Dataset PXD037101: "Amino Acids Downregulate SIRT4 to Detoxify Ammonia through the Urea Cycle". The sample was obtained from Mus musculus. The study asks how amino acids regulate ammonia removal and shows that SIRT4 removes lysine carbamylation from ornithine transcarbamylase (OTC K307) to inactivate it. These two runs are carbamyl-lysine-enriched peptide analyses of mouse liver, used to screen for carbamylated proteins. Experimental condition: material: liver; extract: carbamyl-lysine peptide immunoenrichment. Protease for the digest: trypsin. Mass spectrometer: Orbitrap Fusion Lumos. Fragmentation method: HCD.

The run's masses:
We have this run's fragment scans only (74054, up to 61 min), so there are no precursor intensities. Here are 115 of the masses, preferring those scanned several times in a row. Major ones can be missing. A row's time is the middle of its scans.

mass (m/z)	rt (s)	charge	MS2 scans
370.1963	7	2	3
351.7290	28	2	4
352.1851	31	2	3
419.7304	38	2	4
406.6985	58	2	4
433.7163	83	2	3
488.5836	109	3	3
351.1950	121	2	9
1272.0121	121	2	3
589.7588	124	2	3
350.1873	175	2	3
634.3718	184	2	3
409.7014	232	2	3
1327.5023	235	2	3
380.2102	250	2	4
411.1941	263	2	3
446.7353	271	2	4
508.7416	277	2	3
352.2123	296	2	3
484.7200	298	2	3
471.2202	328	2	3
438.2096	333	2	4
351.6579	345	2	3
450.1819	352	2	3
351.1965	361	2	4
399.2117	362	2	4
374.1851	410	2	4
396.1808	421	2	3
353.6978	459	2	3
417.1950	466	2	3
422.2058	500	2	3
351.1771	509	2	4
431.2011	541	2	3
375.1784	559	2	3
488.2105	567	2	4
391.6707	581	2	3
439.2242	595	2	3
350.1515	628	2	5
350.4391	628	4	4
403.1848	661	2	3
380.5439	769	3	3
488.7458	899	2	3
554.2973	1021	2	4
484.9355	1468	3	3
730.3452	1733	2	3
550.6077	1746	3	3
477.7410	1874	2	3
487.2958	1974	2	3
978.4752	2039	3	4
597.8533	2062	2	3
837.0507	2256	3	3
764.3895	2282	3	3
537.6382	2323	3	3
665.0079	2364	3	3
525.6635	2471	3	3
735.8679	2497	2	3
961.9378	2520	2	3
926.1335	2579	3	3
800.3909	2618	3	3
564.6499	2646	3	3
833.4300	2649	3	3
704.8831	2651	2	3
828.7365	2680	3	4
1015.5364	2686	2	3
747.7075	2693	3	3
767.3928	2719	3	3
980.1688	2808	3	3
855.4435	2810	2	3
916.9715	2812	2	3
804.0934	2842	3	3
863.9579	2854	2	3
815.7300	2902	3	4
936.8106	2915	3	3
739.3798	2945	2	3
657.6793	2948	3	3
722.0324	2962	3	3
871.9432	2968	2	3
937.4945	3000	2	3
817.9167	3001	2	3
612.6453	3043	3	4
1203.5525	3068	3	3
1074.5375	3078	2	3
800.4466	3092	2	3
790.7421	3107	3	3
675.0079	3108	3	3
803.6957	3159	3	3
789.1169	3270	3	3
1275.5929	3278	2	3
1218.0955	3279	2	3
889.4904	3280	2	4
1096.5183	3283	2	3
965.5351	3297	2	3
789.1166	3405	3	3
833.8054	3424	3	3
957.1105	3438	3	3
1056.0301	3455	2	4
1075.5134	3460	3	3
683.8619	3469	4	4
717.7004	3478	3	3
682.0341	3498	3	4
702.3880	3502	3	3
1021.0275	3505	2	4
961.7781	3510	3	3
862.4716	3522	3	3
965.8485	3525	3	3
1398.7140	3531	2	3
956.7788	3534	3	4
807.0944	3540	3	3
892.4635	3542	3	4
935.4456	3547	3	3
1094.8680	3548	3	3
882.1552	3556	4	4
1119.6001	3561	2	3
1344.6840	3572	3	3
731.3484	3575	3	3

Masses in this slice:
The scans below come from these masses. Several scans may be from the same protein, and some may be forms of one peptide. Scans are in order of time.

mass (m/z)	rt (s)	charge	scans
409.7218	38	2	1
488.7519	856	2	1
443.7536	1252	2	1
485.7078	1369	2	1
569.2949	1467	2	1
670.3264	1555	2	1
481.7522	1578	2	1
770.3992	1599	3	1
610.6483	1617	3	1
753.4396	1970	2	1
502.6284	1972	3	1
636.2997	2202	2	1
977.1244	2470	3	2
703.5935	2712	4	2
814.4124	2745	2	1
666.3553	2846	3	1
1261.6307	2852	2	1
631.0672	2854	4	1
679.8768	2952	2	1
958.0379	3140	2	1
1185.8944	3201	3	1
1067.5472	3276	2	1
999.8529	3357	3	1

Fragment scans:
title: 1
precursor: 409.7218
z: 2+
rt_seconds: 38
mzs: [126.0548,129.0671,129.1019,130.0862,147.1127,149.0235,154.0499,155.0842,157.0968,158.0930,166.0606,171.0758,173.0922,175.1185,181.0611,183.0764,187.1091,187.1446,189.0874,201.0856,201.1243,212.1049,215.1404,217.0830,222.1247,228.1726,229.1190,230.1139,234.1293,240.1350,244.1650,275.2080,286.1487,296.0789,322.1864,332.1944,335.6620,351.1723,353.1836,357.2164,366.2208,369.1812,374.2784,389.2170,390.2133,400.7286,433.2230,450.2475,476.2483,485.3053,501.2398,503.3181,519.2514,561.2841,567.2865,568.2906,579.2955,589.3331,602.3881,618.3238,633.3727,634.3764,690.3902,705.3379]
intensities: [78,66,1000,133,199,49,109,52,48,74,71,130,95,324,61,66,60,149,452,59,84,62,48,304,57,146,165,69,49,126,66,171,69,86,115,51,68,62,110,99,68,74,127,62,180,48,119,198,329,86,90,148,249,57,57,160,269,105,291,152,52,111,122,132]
Peptide candidates:
1. GATLSGGQK (confidence 90%)
Source protein: ATP-binding cassette sub-family C member 4 (Abcc4, E9Q236)
Peak identities: {"y1": 147.11, "y3": 332.19, "y4": 389.22, "y5": 476.25, "y6": 589.33, "y7": 690.39, "b2": 129.07, "b3": 230.11, "y1-H2O": 129.10, "y1-NH3": 130.09, "b3-H2O": 212.10}

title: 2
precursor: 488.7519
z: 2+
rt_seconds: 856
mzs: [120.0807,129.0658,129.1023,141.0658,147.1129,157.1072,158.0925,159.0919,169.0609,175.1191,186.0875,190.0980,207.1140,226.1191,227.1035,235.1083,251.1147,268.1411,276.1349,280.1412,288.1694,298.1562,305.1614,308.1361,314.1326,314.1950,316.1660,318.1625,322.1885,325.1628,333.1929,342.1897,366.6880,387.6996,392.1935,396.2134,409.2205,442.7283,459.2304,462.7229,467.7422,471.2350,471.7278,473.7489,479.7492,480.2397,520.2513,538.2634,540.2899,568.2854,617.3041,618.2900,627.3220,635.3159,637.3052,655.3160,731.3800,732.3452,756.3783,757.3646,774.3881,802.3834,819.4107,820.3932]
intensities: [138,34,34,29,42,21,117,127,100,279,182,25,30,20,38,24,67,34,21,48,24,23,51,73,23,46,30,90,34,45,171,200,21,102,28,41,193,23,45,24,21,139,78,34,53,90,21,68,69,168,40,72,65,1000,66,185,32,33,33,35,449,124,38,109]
Peptide candidates:
1. GQRPESFR (confidence 99%)
Source protein: Sigma intracellular receptor 2 (Tmem97, Q8VD00)
Peak identities: {"y1": 175.12, "y2": 322.19, "y3": 409.22, "y4": 538.26, "y5": 635.32, "y5++": 318.16, "y6++": 396.21, "b2": 186.09, "b3": 342.19, "b5": 568.29, "b6": 655.32, "b7": 802.38, "y1-H2O": 157.11, "y2-NH3": 305.16, "y3-NH3": 392.19, "y4-H2O": 520.25, "y5-H2O": 617.30, "y5-NH3": 618.29, "y6-NH3": 774.39, "y6-NH3++": 387.70, "b2-NH3": 169.06, "b3-NH3": 325.16, "b5-NH3++": 276.13, "b6-H2O": 637.31, "a2": 158.09, "a3": 314.20, "a5": 540.29, "a6": 627.32, "parent-H2O++": 479.75, "parent-NH3++": 480.24, "SF-CO internal": 207.11, "PE internal": 227.10, "SF internal": 235.11, "PES internal": 314.13, "immonium F": 120.08}

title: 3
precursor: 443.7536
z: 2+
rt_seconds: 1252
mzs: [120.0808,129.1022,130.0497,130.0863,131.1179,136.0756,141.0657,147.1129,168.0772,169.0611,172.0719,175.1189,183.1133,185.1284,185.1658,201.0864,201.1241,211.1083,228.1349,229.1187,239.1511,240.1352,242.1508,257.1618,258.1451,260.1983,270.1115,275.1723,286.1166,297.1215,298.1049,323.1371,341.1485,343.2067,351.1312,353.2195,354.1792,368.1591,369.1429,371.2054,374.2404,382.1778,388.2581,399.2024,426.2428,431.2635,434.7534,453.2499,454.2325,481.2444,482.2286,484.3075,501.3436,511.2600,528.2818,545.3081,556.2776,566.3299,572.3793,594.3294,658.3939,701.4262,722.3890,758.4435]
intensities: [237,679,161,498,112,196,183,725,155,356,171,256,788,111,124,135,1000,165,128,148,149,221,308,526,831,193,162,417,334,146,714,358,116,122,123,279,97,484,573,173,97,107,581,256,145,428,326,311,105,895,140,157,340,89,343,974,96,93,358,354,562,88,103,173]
Peptide candidates:
1. QGEALLQK (confidence 99%)
Source protein: 5'-3' exonuclease PLD4 (Pld4, Q8BG07)
Peak identities: {"y1": 147.11, "y2": 275.17, "y3": 388.26, "y4": 501.34, "y5": 572.38, "y6": 701.43, "y7": 758.44, "y1-H2O": 129.10, "y1-NH3": 130.09, "y2-H2O": 257.16, "y2-NH3": 258.15, "y4-NH3": 484.31, "b2-H2O": 168.08, "b2-NH3": 169.06, "b3-H2O": 297.12, "b3-NH3": 298.10, "b4-H2O": 368.16, "b4-NH3": 369.14, "b5-H2O": 481.24, "b5-NH3": 482.23, "b6-H2O": 594.33, "b7-H2O": 722.39, "parent-H2O++": 434.75, "AL internal": 185.13, "EA internal": 201.09, "LQ internal": 242.15}

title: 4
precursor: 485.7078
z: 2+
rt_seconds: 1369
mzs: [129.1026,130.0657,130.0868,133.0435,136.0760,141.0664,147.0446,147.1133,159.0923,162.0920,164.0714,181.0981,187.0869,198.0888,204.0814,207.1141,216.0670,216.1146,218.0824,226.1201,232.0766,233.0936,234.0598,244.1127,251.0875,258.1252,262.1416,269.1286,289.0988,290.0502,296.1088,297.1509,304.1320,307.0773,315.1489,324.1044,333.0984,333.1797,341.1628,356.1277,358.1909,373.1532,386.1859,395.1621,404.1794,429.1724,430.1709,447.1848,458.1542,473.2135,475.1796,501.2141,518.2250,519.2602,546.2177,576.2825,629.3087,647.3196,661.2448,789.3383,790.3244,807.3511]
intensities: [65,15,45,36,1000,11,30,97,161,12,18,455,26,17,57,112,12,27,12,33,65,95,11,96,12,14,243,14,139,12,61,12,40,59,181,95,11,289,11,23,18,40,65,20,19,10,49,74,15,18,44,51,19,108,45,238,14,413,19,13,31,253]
Peptide candidates:
1. YC(cam)AGWADK (confidence 99%)
Source protein: Aldehyde dehydrogenase 1A1 (Aldh1a1, P24549)
Peak identities: {"y1": 147.11, "y2": 262.14, "y3": 333.18, "y4": 519.26, "y5": 576.28, "y6": 647.32, "y7": 807.35, "y7++": 404.18, "b2": 324.10, "y1-H2O": 129.10, "y1-NH3": 130.09, "y6-H2O": 629.31, "y7-H2O": 789.34, "y7-NH3": 790.32, "a2": 296.11, "C(cam)A-CO internal": 204.08, "C(cam)A internal": 232.08, "WA internal": 258.13, "C(cam)AG internal": 289.10, "AGW internal": 315.15, "WAD internal": 373.15, "AGWA internal": 386.19, "C(cam)AGW internal": 475.18, "immonium C(cam)": 133.04, "immonium Y": 136.08, "immonium W": 159.09}

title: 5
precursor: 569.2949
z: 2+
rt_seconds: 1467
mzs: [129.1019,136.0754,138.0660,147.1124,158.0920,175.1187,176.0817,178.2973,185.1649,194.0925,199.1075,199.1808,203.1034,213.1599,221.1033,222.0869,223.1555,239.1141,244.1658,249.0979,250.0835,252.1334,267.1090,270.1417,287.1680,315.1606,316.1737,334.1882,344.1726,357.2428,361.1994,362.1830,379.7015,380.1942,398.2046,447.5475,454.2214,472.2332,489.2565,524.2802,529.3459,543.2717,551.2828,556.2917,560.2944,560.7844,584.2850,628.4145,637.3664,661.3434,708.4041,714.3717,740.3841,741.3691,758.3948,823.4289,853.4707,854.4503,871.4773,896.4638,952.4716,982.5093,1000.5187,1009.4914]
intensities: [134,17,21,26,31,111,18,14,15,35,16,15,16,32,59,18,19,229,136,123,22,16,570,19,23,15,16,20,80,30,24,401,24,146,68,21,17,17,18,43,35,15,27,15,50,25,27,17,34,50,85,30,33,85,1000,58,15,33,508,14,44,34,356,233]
Peptide candidates:
1. HEIPTAQWR (confidence 90%)
Peak identities: {"y1": 175.12, "y2": 361.20, "y3": 489.26, "y4": 560.29, "y5": 661.34, "y6": 758.39, "y6++": 379.70, "y7": 871.48, "y8": 1000.52, "b2": 267.11, "b3": 380.19, "y1-NH3": 158.09, "y2-NH3": 344.17, "y3-NH3": 472.23, "y4-NH3": 543.27, "y6-H2O": 740.38, "y6-NH3": 741.37, "y7-H2O": 853.47, "y7-NH3": 854.45, "y8-H2O": 982.51, "b2-H2O": 249.10, "b3-H2O": 362.18, "a2": 239.11, "parent-NH3++": 560.78, "PT internal": 199.11, "PTAQ internal": 398.20, "PTAQW internal": 584.29}

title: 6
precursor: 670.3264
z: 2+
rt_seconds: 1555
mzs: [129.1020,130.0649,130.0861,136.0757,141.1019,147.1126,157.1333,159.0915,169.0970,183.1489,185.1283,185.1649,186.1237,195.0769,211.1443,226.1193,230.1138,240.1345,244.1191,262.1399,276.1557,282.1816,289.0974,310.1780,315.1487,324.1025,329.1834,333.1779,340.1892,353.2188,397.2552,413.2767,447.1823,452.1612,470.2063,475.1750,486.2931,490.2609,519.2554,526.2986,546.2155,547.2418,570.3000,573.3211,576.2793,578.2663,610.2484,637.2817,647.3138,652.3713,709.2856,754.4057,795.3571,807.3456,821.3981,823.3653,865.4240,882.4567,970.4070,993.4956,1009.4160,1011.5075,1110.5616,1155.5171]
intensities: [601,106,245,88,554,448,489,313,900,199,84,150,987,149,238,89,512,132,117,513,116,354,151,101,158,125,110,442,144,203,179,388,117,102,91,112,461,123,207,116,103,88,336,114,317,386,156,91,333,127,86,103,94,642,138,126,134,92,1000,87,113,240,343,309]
Relative to scan 4, the neutral mass is about 369.24 Da heavier. Shared peaks include that scan's y1, y2, y3, y4, y5, y6 and y7.
Peptide candidates:
1. ALK(cam)YC(cam)AGWADK (confidence 90%)
Source protein: Aldehyde dehydrogenase 1A1 (Aldh1a1, P24549)
Peak identities: {"y1": 147.11, "y2": 262.14, "y3": 333.18, "y4": 519.26, "y5": 576.28, "y6": 647.31, "y7": 807.35, "y8": 970.41, "y9": 1155.52, "y9++": 578.27, "b2": 185.13, "b7": 821.40, "y1-H2O": 129.10, "y1-NH3": 130.09, "b3-NH3": 353.22, "a2": 157.13, "C(cam)AG internal": 289.10, "YC(cam)AG internal": 452.16, "C(cam)AGW internal": 475.18, "immonium Y": 136.08, "immonium W": 159.09}

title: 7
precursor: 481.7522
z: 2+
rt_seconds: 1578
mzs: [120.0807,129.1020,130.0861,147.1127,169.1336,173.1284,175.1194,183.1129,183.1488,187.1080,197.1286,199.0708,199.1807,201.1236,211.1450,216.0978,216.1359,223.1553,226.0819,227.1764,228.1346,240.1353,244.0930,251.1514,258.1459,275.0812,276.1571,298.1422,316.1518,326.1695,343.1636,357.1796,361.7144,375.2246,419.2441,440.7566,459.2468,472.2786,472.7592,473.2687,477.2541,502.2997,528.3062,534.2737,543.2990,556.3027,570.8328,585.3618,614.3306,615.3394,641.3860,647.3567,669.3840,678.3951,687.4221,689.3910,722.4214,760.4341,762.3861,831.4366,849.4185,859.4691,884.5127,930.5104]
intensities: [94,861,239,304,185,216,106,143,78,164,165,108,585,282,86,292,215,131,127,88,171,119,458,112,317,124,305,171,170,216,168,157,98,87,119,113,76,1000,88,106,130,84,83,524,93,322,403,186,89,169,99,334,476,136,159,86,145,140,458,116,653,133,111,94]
Peptide candidates:
1. LSDLGGC(cam)IK (confidence 99%)
Source protein: Aldehyde dehydrogenase 1A1 (Aldh1a1, P24549)
Peak identities: {"y1": 147.11, "y4": 477.25, "y5": 534.27, "y6": 647.36, "y7": 762.39, "y8": 849.42, "b2": 201.12, "b3": 316.15, "y1-H2O": 129.10, "y1-NH3": 130.09, "b2-H2O": 183.11, "b3-H2O": 298.14, "a2": 173.13, "LGG internal": 228.13, "GGC(cam) internal": 275.08, "DLGG internal": 343.16}

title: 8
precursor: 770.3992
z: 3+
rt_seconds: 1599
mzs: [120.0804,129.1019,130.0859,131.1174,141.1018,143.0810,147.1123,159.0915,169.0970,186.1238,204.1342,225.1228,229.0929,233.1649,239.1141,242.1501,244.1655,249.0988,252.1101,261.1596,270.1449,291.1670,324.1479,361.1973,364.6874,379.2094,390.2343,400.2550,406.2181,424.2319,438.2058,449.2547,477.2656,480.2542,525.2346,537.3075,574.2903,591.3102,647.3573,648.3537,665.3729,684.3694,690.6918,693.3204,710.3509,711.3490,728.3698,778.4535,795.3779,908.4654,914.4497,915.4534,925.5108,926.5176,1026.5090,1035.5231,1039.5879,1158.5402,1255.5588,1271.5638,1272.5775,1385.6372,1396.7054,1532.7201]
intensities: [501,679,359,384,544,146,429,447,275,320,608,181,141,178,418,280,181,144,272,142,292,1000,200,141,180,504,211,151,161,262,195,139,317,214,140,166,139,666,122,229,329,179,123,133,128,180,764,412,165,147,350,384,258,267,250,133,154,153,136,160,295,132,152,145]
Peptide candidates:
1. IQHTK(cam)IFINNEWHNSVSGK (confidence 90%)
Source protein: Aldehyde dehydrogenase 1A1 (Aldh1a1, P24549)
Peak identities: {"y1": 147.11, "y2": 204.13, "y3": 291.17, "y4": 390.23, "y5": 477.27, "y6": 591.31, "y7": 728.37, "y7++": 364.69, "y8": 914.45, "y11": 1271.56, "y15++": 915.45, "b2": 242.15, "b3": 379.21, "b4": 480.25, "b5": 665.37, "b6": 778.45, "b7": 925.51, "y1-H2O": 129.10, "y1-NH3": 130.09, "y2-H2O": 186.12, "y6-NH3": 574.29, "y7-H2O": 710.35, "y7-NH3": 711.35, "b2-NH3": 225.12, "b3-H2O": 361.20, "b5-H2O": 647.36, "b5-NH3": 648.35, "NN internal": 229.09, "IF-CO internal": 233.16, "HT internal": 239.11, "HN internal": 252.11, "IF internal": 261.16, "WH internal": 324.15, "TK(cam)I internal": 400.26, "HTK(cam)-H2O internal": 406.22, "HTK(cam) internal": 424.23, "HNSV internal": 438.21, "immonium F": 120.08, "immonium W": 159.09, "b7 isotope": 926.52}

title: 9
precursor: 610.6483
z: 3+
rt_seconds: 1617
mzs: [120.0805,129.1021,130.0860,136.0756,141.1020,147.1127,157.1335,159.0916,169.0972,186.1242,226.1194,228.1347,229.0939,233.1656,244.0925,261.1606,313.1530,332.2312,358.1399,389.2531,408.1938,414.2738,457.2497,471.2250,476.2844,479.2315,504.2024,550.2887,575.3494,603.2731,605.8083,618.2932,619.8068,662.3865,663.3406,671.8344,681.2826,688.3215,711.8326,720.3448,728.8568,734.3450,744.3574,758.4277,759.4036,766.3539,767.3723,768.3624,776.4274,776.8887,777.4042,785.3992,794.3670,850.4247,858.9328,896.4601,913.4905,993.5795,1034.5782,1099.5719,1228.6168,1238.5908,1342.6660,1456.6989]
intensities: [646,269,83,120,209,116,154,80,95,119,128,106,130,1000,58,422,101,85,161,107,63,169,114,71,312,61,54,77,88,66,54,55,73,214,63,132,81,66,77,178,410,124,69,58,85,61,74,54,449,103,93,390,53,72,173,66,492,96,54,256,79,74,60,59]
Peptide candidates:
1. IFINNEWHNSVSGK(cam)K (confidence 90%)
Source protein: Aldehyde dehydrogenase 1A1 (Aldh1a1, P24549)
Peak identities: {"y1": 147.11, "y2": 332.23, "y3": 389.25, "y4": 476.28, "y5": 575.35, "y6": 662.39, "y7": 776.43, "y8": 913.49, "y8++": 457.25, "y9": 1099.57, "y9++": 550.29, "y10": 1228.62, "y11": 1342.67, "y11++": 671.83, "y12": 1456.70, "y12++": 728.86, "y13++": 785.40, "y14++": 858.93, "b2": 261.16, "y1-H2O": 129.10, "y1-NH3": 130.09, "y7-H2O": 758.43, "y7-NH3": 759.40, "y8-NH3": 896.46, "y10-H2O++": 605.81, "y12-NH3++": 720.34, "y13-NH3++": 776.89, "y14-NH3++": 850.42, "a2": 233.17, "IN internal": 228.13, "NN internal": 229.09, "NE internal": 244.09, "NNE internal": 358.14, "INNE internal": 471.23, "immonium F": 120.08, "immonium W": 159.09}

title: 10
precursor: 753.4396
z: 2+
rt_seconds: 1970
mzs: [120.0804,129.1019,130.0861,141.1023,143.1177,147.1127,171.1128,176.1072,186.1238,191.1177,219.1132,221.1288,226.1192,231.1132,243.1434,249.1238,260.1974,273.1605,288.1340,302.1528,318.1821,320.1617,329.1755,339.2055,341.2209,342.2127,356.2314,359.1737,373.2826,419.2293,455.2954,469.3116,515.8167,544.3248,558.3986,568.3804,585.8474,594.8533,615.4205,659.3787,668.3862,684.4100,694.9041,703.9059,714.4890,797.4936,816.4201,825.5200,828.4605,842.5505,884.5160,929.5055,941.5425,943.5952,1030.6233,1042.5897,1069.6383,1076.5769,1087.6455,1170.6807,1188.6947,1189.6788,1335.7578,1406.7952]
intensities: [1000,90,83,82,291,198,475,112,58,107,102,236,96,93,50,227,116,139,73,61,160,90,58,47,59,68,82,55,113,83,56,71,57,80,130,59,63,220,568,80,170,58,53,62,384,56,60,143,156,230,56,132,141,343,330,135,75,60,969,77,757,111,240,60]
Peptide candidates:
1. VAFTGSTQVGK(cam)LIK (confidence 75%)
2. none of these (confidence 25%)
Source protein: Aldehyde dehydrogenase 1A1 (Aldh1a1, P24549), if the peptide is right
Peak identities: {"y1": 147.11, "y2": 260.20, "y3": 373.28, "y4": 558.40, "y5": 615.42, "y6": 714.49, "y7": 842.55, "y8": 943.60, "y9": 1030.62, "y9++": 515.82, "y10": 1087.65, "y10++": 544.32, "y11": 1188.69, "y11++": 594.85, "y12": 1335.76, "y12++": 668.39, "y13": 1406.80, "y13++": 703.91, "b2": 171.11, "b3": 318.18, "b4": 419.23, "y1-H2O": 129.10, "y1-NH3": 130.09, "y7-NH3": 825.52, "y10-H2O": 1069.64, "y11-H2O": 1170.68, "y11-H2O++": 585.85, "y12-H2O++": 659.38, "y13-H2O++": 694.90, "a2": 143.12, "AF-CO internal": 191.12, "AF internal": 219.11, "FT-CO internal": 221.13, "FT-H2O internal": 231.11, "GK(cam) internal": 243.14, "FT internal": 249.12, "AFT-H2O internal": 302.15, "AFT internal": 320.16, "VGK(cam) internal": 342.21, "GK(cam)L internal": 356.23, "VGK(cam)L internal": 455.30, "GK(cam)LI internal": 469.31, "immonium F": 120.08}

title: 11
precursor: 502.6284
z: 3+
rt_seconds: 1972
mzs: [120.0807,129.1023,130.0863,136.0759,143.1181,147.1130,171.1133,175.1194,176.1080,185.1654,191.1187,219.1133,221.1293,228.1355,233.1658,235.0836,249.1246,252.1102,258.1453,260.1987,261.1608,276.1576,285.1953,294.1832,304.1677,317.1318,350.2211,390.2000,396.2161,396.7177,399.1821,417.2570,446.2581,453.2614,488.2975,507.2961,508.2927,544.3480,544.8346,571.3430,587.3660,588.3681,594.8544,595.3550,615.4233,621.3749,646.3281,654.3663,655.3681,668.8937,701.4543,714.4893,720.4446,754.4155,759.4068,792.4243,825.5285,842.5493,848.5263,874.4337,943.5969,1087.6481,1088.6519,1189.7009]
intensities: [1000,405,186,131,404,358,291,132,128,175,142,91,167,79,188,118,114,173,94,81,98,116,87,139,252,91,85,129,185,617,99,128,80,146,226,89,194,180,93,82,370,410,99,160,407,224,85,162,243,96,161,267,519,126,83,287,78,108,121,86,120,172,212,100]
Peptide candidates:
1. VAFTGSTQVGK(cam)LIK (confidence 70%)
2. none of these (confidence 30%)
Source protein: Aldehyde dehydrogenase 1A1 (Aldh1a1, P24549), if the peptide is right
Peak identities: {"y1": 147.11, "y2": 260.20, "y5": 615.42, "y6": 714.49, "y7": 842.55, "y8": 943.60, "y10": 1087.65, "y11++": 594.85, "b2": 171.11, "y1-H2O": 129.10, "y1-NH3": 130.09, "y7-NH3": 825.53, "b7-H2O": 646.33, "b9-NH3": 874.43, "a2": 143.12, "immonium F": 120.08, "y10 isotope": 1088.65}

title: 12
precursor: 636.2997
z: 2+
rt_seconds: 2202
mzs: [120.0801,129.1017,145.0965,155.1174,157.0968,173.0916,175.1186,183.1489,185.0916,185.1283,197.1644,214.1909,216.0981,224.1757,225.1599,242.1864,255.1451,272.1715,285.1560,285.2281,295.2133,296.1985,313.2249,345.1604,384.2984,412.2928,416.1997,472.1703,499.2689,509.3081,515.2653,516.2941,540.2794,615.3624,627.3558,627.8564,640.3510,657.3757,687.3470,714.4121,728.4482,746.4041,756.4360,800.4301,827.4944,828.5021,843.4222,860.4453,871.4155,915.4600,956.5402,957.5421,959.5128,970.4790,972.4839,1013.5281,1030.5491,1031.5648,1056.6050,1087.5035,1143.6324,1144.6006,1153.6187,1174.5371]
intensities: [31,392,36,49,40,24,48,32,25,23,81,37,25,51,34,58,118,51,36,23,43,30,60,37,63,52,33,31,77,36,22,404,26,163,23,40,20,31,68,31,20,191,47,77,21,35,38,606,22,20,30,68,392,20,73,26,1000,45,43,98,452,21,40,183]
Peptide candidates:
1. PSDGDIFTYTR (confidence 90%)
Source protein: Aldehyde dehydrogenase 1A1 (Aldh1a1, P24549)
Peak identities: {"y1": 175.12, "y4": 540.28, "y5": 687.35, "y6": 800.43, "y7": 915.46, "y8": 972.48, "y9": 1087.50, "y10": 1174.54, "b2": 185.09, "b5": 472.17, "a2": 157.10, "immonium F": 120.08}

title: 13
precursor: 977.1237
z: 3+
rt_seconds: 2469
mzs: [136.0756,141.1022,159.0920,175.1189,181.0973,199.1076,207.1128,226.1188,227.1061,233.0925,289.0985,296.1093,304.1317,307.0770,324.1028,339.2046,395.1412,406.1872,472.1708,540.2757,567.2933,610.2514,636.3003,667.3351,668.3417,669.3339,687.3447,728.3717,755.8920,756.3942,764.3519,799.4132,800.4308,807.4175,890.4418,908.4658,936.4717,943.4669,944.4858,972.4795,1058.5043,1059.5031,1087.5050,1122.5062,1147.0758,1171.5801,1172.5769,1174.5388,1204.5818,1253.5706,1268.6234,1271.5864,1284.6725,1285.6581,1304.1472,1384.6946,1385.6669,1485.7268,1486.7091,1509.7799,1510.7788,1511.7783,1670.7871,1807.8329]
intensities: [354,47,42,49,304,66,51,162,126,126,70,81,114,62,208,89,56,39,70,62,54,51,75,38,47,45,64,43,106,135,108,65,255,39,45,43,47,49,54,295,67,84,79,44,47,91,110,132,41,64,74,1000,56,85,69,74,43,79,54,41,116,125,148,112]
Compared with scan 12, the neutral mass is about 1657.76 Da heavier. Shared peaks include that scan's y1, y4, y5, y6, y8, y9 and y10.
Peptide candidates:
1. YC(cam)AGWADK(cam)IHGQTIPSDGDIFTYTR (confidence 65%)
2. none of these (confidence 35%)
Source protein: Aldehyde dehydrogenase 1A1 (Aldh1a1, P24549), if the peptide is right
Peak identities: {"y1": 175.12, "y4": 540.28, "y5": 687.34, "y6": 800.43, "y8": 972.48, "y9": 1087.51, "y10": 1174.54, "y11": 1271.59, "y11++": 636.30, "y12": 1384.69, "y13": 1485.73, "y15": 1670.79, "b2": 324.10, "b3": 395.14, "b9": 1122.51, "y5-H2O": 669.33, "y11-H2O": 1253.57, "b13-H2O++": 764.35, "a2": 296.11, "C(cam)AG internal": 289.10, "PSDGD internal": 472.17, "immonium Y": 136.08, "immonium W": 159.09}

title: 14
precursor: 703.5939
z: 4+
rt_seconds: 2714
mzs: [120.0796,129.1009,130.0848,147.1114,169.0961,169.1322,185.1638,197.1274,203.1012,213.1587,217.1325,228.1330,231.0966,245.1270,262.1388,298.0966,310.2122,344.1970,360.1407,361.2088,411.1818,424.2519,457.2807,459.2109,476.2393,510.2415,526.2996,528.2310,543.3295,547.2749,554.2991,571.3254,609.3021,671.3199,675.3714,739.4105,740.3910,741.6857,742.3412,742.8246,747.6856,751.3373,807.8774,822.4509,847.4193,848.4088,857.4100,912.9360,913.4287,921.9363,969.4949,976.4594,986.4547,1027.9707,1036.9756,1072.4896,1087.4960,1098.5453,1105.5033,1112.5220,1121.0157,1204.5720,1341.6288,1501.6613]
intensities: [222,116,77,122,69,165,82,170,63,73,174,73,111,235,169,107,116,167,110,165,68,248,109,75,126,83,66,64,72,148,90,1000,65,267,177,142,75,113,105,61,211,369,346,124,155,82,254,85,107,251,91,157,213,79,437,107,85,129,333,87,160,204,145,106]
Peptide candidates:
1. FPVLNPATEEVIC(cam)HVEEGDKADVDK (confidence 95%)
Source protein: Aldehyde dehydrogenase 1A1 (Aldh1a1, P24549) (or a close relative)
Peak identities: {"y1": 147.11, "y2": 262.14, "y3": 361.21, "y4": 476.24, "y5": 547.27, "y6": 675.37, "y8": 847.42, "y9": 976.46, "y10": 1105.50, "y11": 1204.57, "y12": 1341.63, "y12++": 671.32, "y13": 1501.66, "y13++": 751.34, "y14++": 807.88, "y15++": 857.41, "y16++": 921.94, "y17++": 986.45, "y18++": 1036.98, "y19++": 1072.49, "y20++": 1121.02, "y20+++": 747.69, "b2": 245.13, "b3": 344.20, "b4": 457.28, "b5": 571.33, "b7": 739.41, "b9": 969.49, "b10": 1098.55, "y1-H2O": 129.10, "y1-NH3": 130.08, "y4-NH3": 459.21, "y10-H2O": 1087.50, "y13-NH3++": 742.82, "y15-H2O++": 848.41, "y16-H2O++": 912.94, "y16-NH3++": 913.43, "y18-H2O++": 1027.97, "y20-NH3++": 1112.52, "b5-NH3": 554.30, "b8-H2O": 822.45, "a2": 217.13, "a5": 543.33, "PA internal": 169.10, "PV-CO internal": 169.13, "VL-CO internal": 185.16, "PV internal": 197.13, "TE-CO internal": 203.10, "VL internal": 213.16, "LN internal": 228.13, "TE internal": 231.10, "C(cam)H internal": 298.10, "PVL internal": 310.21, "TEE internal": 360.14, "IC(cam)H internal": 411.18, "PATEE internal": 528.23, "immonium F": 120.08}

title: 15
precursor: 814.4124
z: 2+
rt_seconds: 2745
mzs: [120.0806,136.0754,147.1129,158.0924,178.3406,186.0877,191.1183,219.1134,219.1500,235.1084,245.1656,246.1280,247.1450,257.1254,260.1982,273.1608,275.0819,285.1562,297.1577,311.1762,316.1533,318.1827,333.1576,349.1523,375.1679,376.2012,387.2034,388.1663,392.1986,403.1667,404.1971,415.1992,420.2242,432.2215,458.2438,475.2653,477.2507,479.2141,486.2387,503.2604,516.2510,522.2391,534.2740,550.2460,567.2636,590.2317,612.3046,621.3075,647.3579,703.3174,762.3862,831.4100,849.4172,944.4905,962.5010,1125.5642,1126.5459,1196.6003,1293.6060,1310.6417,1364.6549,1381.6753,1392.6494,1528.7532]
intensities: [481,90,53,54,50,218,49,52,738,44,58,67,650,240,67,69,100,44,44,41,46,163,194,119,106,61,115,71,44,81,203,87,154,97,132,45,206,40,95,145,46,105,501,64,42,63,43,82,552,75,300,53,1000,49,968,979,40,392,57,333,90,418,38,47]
Relative to scan 7, the neutral mass is about 665.32 Da heavier. Recurring here: that scan's y1, y4, y5, y6, y7 and y8.
Peptide candidates:
1. VFANAYLSDLGGC(cam)IK (confidence 99%)
Source protein: Aldehyde dehydrogenase 1A1 (Aldh1a1, P24549)
Peak identities: {"y1": 147.11, "y2": 260.20, "y3": 420.22, "y4": 477.25, "y5": 534.27, "y6": 647.36, "y7": 762.39, "y8": 849.42, "y9": 962.50, "y10": 1125.56, "y11": 1196.60, "y12": 1310.64, "y13": 1381.68, "y14": 1528.75, "b2": 247.15, "b3": 318.18, "b4": 432.22, "b5": 503.26, "y8-H2O": 831.41, "y9-H2O": 944.49, "y12-NH3": 1293.61, "y13-NH3": 1364.65, "b4-NH3": 415.20, "b5-NH3": 486.24, "a2": 219.15, "a5": 475.27, "AN-CO internal": 158.09, "AN internal": 186.09, "FA-CO internal": 191.12, "FA internal": 219.11, "AY internal": 235.11, "ANA internal": 257.13, "GGC(cam) internal": 275.08, "LSD internal": 316.15, "FAN internal": 333.16, "NAY internal": 349.15, "LGGC(cam) internal": 388.17, "FANA internal": 404.20, "YLSD internal": 479.21, "immonium F": 120.08, "immonium Y": 136.08}

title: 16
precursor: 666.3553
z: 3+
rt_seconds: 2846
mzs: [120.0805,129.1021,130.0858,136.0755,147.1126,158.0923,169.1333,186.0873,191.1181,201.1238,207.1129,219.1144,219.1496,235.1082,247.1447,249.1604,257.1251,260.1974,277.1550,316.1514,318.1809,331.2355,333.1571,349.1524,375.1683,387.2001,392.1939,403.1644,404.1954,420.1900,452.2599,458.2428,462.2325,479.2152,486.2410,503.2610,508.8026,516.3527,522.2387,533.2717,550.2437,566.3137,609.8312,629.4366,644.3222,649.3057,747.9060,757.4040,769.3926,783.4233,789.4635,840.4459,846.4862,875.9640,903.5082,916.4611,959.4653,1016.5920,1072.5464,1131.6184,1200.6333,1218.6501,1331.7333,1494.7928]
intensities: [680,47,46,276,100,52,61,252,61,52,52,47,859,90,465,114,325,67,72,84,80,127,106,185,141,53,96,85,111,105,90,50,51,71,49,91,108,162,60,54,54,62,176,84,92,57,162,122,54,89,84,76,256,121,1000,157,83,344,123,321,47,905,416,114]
Relative to scan 15, this peptide measures about 369.23 Da heavier. Recurring here: that scan's b2, b3, b5, y1 and y2. Moved by the same mass: that scan's y3 to 789.46 (y6 here), y4 to 846.49 (y7 here), y5 to 903.51 (y8 here), y6 to 1016.59 (y9 here), y7 to 1131.62 (y10 here).
Peptide candidates:
1. VFANAYLSDLGGC(cam)IK(cam)ALK (confidence 90%)
Source protein: Aldehyde dehydrogenase 1A1 (Aldh1a1, P24549)
Peak identities: {"y1": 147.11, "y2": 260.20, "y3": 331.24, "y4": 516.35, "y5": 629.44, "y6": 789.46, "y7": 846.49, "y8": 903.51, "y8++": 452.26, "y9": 1016.59, "y9++": 508.80, "y10": 1131.62, "y10++": 566.31, "y11": 1218.65, "y11++": 609.83, "y12": 1331.73, "y13": 1494.79, "y13++": 747.91, "y14++": 783.42, "y15++": 840.45, "y16++": 875.96, "b2": 247.14, "b3": 318.18, "b5": 503.26, "y1-H2O": 129.10, "y1-NH3": 130.09, "y11-H2O": 1200.63, "b5-NH3": 486.24, "b6-NH3": 649.31, "a2": 219.15, "AN-CO internal": 158.09, "AN internal": 186.09, "FA-CO internal": 191.12, "LS internal": 201.12, "AY-CO internal": 207.11, "FA internal": 219.11, "AY internal": 235.11, "YL-CO internal": 249.16, "ANA internal": 257.13, "YL internal": 277.16, "LSD internal": 316.15, "FAN internal": 333.16, "NAY internal": 349.15, "FANA internal": 404.20, "ANAY internal": 420.19, "NAYL internal": 462.23, "YLSD internal": 479.22, "immonium F": 120.08, "immonium Y": 136.08}

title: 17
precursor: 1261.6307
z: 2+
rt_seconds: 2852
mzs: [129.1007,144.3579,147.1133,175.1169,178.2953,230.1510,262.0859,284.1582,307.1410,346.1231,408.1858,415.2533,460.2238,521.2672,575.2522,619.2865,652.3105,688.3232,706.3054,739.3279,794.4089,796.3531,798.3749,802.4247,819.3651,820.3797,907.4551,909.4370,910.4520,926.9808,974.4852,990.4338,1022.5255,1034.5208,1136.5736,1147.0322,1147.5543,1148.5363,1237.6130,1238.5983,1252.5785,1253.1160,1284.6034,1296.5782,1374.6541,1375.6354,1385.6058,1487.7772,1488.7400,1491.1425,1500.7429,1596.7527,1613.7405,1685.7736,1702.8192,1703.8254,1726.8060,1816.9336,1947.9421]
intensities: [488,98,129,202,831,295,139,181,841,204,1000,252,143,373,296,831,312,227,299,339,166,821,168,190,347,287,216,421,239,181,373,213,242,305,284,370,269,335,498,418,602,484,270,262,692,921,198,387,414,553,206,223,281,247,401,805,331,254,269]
Peptide candidates:
1. TKTEDMISQLHTN(deam)LLGSMLTC(cam)K (confidence 70%)
2. TKTEDMISQLHTNLLGSMLTC(cam)K as its M+1 isotope (confidence 20%)
3. none of these (confidence 10%)
Either deamidation, or the instrument picked a heavier isotope.
Source protein: 3-oxoacyl-[acyl-carrier-protein] reductase (Cbr4, Q91VT4)
Peak identities (best match): {"y1": 147.11, "y2": 307.14, "y3": 408.19, "y4": 521.27, "y5": 652.31, "y6": 739.33, "y7": 796.35, "y8": 909.44, "y9": 1022.53, "y11": 1238.60, "y12": 1375.64, "y12++": 688.32, "y13": 1488.74, "y15": 1703.83, "y16": 1816.93, "y17": 1947.94, "y17++": 974.49, "y20++": 1147.03, "b2": 230.15, "b5": 575.25, "b6": 706.31, "b10": 1147.55, "b11": 1284.60, "b14": 1613.74, "y1-H2O": 129.10, "b14-NH3": 1596.75, "b14-H2O++": 798.37, "parent-H2O++": 1252.58, "parent-NH3++": 1253.12, "TED internal": 346.12}

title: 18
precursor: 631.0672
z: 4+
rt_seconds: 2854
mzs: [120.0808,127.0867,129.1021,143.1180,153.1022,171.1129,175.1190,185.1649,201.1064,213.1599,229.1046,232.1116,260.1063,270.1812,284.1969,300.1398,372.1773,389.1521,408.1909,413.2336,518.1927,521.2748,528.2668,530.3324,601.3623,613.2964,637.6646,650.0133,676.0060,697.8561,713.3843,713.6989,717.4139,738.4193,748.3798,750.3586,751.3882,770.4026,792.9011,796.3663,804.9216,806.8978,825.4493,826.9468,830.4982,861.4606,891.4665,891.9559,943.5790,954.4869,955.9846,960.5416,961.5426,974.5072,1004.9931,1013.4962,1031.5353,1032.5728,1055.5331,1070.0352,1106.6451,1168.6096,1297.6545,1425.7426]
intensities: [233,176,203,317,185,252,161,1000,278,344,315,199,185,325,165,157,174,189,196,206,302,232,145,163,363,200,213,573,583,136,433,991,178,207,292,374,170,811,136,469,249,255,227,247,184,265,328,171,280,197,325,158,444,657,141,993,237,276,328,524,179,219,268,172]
Peptide candidates:
1. TKTEDMISQLHTNLLGSMLTC(cam)K (confidence 90%)
Source protein: 3-oxoacyl-[acyl-carrier-protein] reductase (Cbr4, Q91VT4)
Peak identities: {"y3": 408.19, "y4": 521.27, "y7": 796.37, "b13++": 750.36, "b14++": 806.90, "b16++": 891.96, "y1-H2O": 129.10}

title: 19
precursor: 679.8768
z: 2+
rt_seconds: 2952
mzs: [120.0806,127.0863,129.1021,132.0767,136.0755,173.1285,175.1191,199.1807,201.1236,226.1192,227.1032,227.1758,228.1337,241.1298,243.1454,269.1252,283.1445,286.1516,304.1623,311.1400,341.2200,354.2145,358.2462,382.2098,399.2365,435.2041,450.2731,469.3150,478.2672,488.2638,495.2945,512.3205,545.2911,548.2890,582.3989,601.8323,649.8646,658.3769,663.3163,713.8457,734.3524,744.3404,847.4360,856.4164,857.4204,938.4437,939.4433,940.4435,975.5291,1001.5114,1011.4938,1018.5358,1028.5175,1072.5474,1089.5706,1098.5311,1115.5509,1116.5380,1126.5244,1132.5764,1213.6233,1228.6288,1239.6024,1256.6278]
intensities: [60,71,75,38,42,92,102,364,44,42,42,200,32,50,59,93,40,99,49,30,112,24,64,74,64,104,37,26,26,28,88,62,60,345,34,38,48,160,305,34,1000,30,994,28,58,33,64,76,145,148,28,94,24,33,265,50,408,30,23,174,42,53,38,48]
Peptide candidates:
1. LLNK(carb)LADLMER (confidence 85%)
2. none of these (confidence 15%)
Source protein: Aldehyde dehydrogenase 1A1 (Aldh1a1, P24549) (or a close relative)
Peak identities: {"y1": 175.12, "y2": 304.16, "y3": 435.20, "y4": 548.29, "y5": 663.32, "y6": 734.35, "y7": 847.44, "y8": 1018.54, "y9": 1132.58, "b2": 227.18, "b3": 341.22, "b4": 512.32, "y2-H2O": 286.15, "y8-NH3": 1001.51, "y9-NH3": 1115.55, "y10-NH3": 1228.63, "b4-NH3": 495.29, "a2": 199.18, "LN internal": 228.13, "LNK(carb) internal": 399.24}

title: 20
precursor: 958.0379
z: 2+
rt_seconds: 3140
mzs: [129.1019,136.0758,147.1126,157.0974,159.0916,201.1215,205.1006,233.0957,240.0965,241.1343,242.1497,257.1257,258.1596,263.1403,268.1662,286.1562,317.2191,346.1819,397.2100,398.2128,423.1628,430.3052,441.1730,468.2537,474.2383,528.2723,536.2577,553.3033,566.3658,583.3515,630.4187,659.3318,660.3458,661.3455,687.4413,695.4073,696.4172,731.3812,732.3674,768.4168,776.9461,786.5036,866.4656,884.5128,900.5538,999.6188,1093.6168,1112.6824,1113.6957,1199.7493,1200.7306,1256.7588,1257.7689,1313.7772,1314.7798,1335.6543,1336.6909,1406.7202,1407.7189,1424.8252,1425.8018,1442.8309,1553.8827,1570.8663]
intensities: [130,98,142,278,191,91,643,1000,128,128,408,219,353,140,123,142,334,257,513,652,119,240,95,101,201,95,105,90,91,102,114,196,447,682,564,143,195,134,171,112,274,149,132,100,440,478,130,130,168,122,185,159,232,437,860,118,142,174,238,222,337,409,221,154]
Peptide candidates:
1. TMIQQGGSIVNVGSIIGLK (confidence 99%)
Source protein: 3-oxoacyl-[acyl-carrier-protein] reductase (Cbr4, Q91VT4)
Peak identities: {"y1": 147.11, "y3": 317.22, "y4": 430.31, "y6": 630.42, "y7": 687.44, "y8": 786.50, "y9": 900.55, "y10": 999.62, "y12": 1199.75, "y13": 1256.76, "y14": 1313.78, "b2": 233.10, "b3": 346.18, "b4": 474.24, "y1-H2O": 129.10, "y15-NH3": 1424.83, "y16-NH3++": 776.95, "a2": 205.10, "y13 isotope": 1257.77}

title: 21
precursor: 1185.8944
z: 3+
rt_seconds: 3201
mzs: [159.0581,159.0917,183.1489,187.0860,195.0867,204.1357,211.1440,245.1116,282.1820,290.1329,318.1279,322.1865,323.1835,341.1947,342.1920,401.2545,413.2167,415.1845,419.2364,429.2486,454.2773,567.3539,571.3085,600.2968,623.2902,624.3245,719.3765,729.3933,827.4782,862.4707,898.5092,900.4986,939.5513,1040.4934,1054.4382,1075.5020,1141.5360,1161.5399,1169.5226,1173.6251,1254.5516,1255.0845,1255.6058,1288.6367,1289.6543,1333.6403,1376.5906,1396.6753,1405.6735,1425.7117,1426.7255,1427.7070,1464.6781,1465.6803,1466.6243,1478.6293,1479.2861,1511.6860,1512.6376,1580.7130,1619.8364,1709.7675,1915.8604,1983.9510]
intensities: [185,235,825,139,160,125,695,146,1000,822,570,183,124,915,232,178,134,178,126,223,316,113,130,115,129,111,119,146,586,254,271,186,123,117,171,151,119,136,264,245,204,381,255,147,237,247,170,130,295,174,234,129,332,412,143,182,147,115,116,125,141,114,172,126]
Peptide candidates:
1. MWPLAFGSGVGLGMAYSNC(cam)QHDFQ(deam)APYLLHGK as its M+2 isotope (confidence 50%)
2. MWPLAFGSGVGLGMAYSN(deam)C(cam)QHDFQAPYLLHGK as its M+2 isotope (confidence 30%)
3. MWPLAFGSGVGLGMAYSNC(cam)Q(deam)HDFQAPYLLHGK as its M+2 isotope (confidence 10%)
Source protein: MICOS complex subunit Mic10 (Micos10, Q7TNS2)
Peak identities (best match): {"y2": 204.14, "y3": 341.19, "y4": 454.28, "y5": 567.35, "y7": 827.48, "y8": 898.51, "y11": 1289.65, "y12": 1426.73, "y16": 1915.86, "y18++": 1075.50, "y20++": 1169.52, "y22++": 1254.55, "y31+++": 1141.54, "b2": 318.13, "b3": 415.18, "y3-H2O": 323.18, "b13-H2O": 1255.61, "a2": 290.13, "PLA internal": 282.18, "PLAF internal": 429.25, "immonium W": 159.09}

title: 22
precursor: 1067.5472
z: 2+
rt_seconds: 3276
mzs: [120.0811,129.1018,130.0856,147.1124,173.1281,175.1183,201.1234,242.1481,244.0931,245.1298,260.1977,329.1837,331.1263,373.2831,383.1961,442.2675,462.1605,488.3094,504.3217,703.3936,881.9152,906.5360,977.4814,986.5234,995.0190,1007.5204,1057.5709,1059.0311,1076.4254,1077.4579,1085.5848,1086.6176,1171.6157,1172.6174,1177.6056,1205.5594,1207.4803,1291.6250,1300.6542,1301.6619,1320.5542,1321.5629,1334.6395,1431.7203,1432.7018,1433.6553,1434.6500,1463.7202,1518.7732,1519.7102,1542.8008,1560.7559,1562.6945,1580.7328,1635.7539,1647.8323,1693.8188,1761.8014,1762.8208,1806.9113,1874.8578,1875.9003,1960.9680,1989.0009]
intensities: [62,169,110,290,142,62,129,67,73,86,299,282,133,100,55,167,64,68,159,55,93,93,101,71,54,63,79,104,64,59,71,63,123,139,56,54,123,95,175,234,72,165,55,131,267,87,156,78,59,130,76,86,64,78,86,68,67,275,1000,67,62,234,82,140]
Peptide candidates:
1. SLQLLMDRVDEMSQDIIK (confidence 99%)
Source protein: Eukaryotic translation initiation factor 3 subunit H (Eif3h, Q91WK2)
Peak identities: {"y1": 147.11, "y2": 260.20, "y3": 373.28, "y4": 488.31, "y6": 703.39, "b2": 201.12, "b3": 329.18, "b4": 442.27, "b10": 1171.62, "b11": 1300.65, "b12": 1431.72, "b15": 1761.80, "y1-H2O": 129.10, "y1-NH3": 130.09, "y13-NH3": 1562.69, "a2": 173.13, "parent-NH3++": 1059.03, "SQD internal": 331.13, "b10 isotope": 1172.62, "b11 isotope": 1301.66}

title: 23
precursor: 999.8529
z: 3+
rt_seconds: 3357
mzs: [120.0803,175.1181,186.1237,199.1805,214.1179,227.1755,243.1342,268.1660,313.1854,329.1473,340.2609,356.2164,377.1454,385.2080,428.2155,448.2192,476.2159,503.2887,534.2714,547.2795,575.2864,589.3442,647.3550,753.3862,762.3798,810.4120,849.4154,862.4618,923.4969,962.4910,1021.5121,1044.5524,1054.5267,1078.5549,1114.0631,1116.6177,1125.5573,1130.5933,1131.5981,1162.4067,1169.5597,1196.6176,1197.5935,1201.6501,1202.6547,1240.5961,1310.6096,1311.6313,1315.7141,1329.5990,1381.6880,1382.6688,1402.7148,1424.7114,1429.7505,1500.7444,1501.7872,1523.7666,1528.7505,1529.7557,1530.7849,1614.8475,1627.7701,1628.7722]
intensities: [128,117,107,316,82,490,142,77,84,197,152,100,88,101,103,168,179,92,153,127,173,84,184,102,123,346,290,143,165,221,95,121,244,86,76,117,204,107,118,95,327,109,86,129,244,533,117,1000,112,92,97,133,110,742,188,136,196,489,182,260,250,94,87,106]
Peptide candidates:
1. LLLATMEALNGGK(cm)VFANAYLSDLGGC(cam)IK (confidence 35%)
2. none of these (confidence 65%)
Source protein: Aldehyde dehydrogenase 1A1 (Aldh1a1, P24549), if the peptide is right
Peak identities: {"y5": 534.27, "y6": 647.36, "y7": 762.38, "y8": 849.42, "y9": 962.49, "y10": 1125.56, "y11": 1196.62, "y13": 1381.69, "y14": 1528.75, "y19++": 1021.51, "b2": 227.18, "b3": 340.26, "y22-NH3++": 1169.56, "a2": 199.18, "EALN internal": 428.22, "immonium F": 120.08, "y14 isotope": 1529.76}

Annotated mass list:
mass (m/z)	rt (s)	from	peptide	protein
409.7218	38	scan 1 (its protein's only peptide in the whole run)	GATLSGGQK	Abcc4 (rests on one peptide)
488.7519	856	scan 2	GQRPESFR	Tmem97
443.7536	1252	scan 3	QGEALLQK	Pld4
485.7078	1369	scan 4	YC(cam)AGWADK	Aldh1a1
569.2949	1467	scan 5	HEIPTAQWR	-
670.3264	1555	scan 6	ALK(cam)YC(cam)AGWADK	Aldh1a1
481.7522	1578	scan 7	LSDLGGC(cam)IK	Aldh1a1
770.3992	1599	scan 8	IQHTK(cam)IFINNEWHNSVSGK	Aldh1a1
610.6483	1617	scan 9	IFINNEWHNSVSGK(cam)K	Aldh1a1
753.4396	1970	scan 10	VAFTGSTQVGK(cam)LIK (uncertain)	Aldh1a1, if the peptide is right
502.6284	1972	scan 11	VAFTGSTQVGK(cam)LIK (uncertain)	Aldh1a1, if the peptide is right
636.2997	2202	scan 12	PSDGDIFTYTR	Aldh1a1
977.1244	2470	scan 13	YC(cam)AGWADK(cam)IHGQTIPSDGDIFTYTR (uncertain)	Aldh1a1, if the peptide is right
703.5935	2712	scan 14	FPVLNPATEEVIC(cam)HVEEGDKADVDK	Aldh1a1 (or a close relative)
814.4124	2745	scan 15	VFANAYLSDLGGC(cam)IK	Aldh1a1
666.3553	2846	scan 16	VFANAYLSDLGGC(cam)IK(cam)ALK	Aldh1a1
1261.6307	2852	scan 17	TKTEDMISQLHTN(deam)LLGSMLTC(cam)K (uncertain)	Cbr4
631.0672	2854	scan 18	TKTEDMISQLHTNLLGSMLTC(cam)K	Cbr4
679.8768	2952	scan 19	LLNK(carb)LADLMER	Aldh1a1 (or a close relative)
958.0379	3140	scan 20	TMIQQGGSIVNVGSIIGLK	Cbr4
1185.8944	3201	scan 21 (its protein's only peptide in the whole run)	MWPLAFGSGVGLGMAYSNC(cam)QHDFQ(deam)APYLLHGK as its M+2 isotope (uncertain)	Micos10 (rests on one peptide)
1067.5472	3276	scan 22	SLQLLMDRVDEMSQDIIK	Eif3h
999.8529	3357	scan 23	LLLATMEALNGGK(cm)VFANAYLSDLGGC(cam)IK (only a guess)	Aldh1a1, if the peptide is right

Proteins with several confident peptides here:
- Scans 4, 6, 7, 8, 9, 12, 14, 15, 16 and 19: 10 peptides of Aldehyde dehydrogenase 1A1 (Aldh1a1, P24549). These scans cover residues 18-62, 88-98, 114-139 and 146-156 of its 501 residues. 2 of the peptides could also come from a close relative. Scans 10, 11, 13 and 23 may belong here too.
- Scans 17, 18 and 20: 2 peptides of 3-oxoacyl-[acyl-carrier-protein] reductase (Cbr4, Q91VT4). These scans cover residues 95-116 and 121-139 of its 236 residues.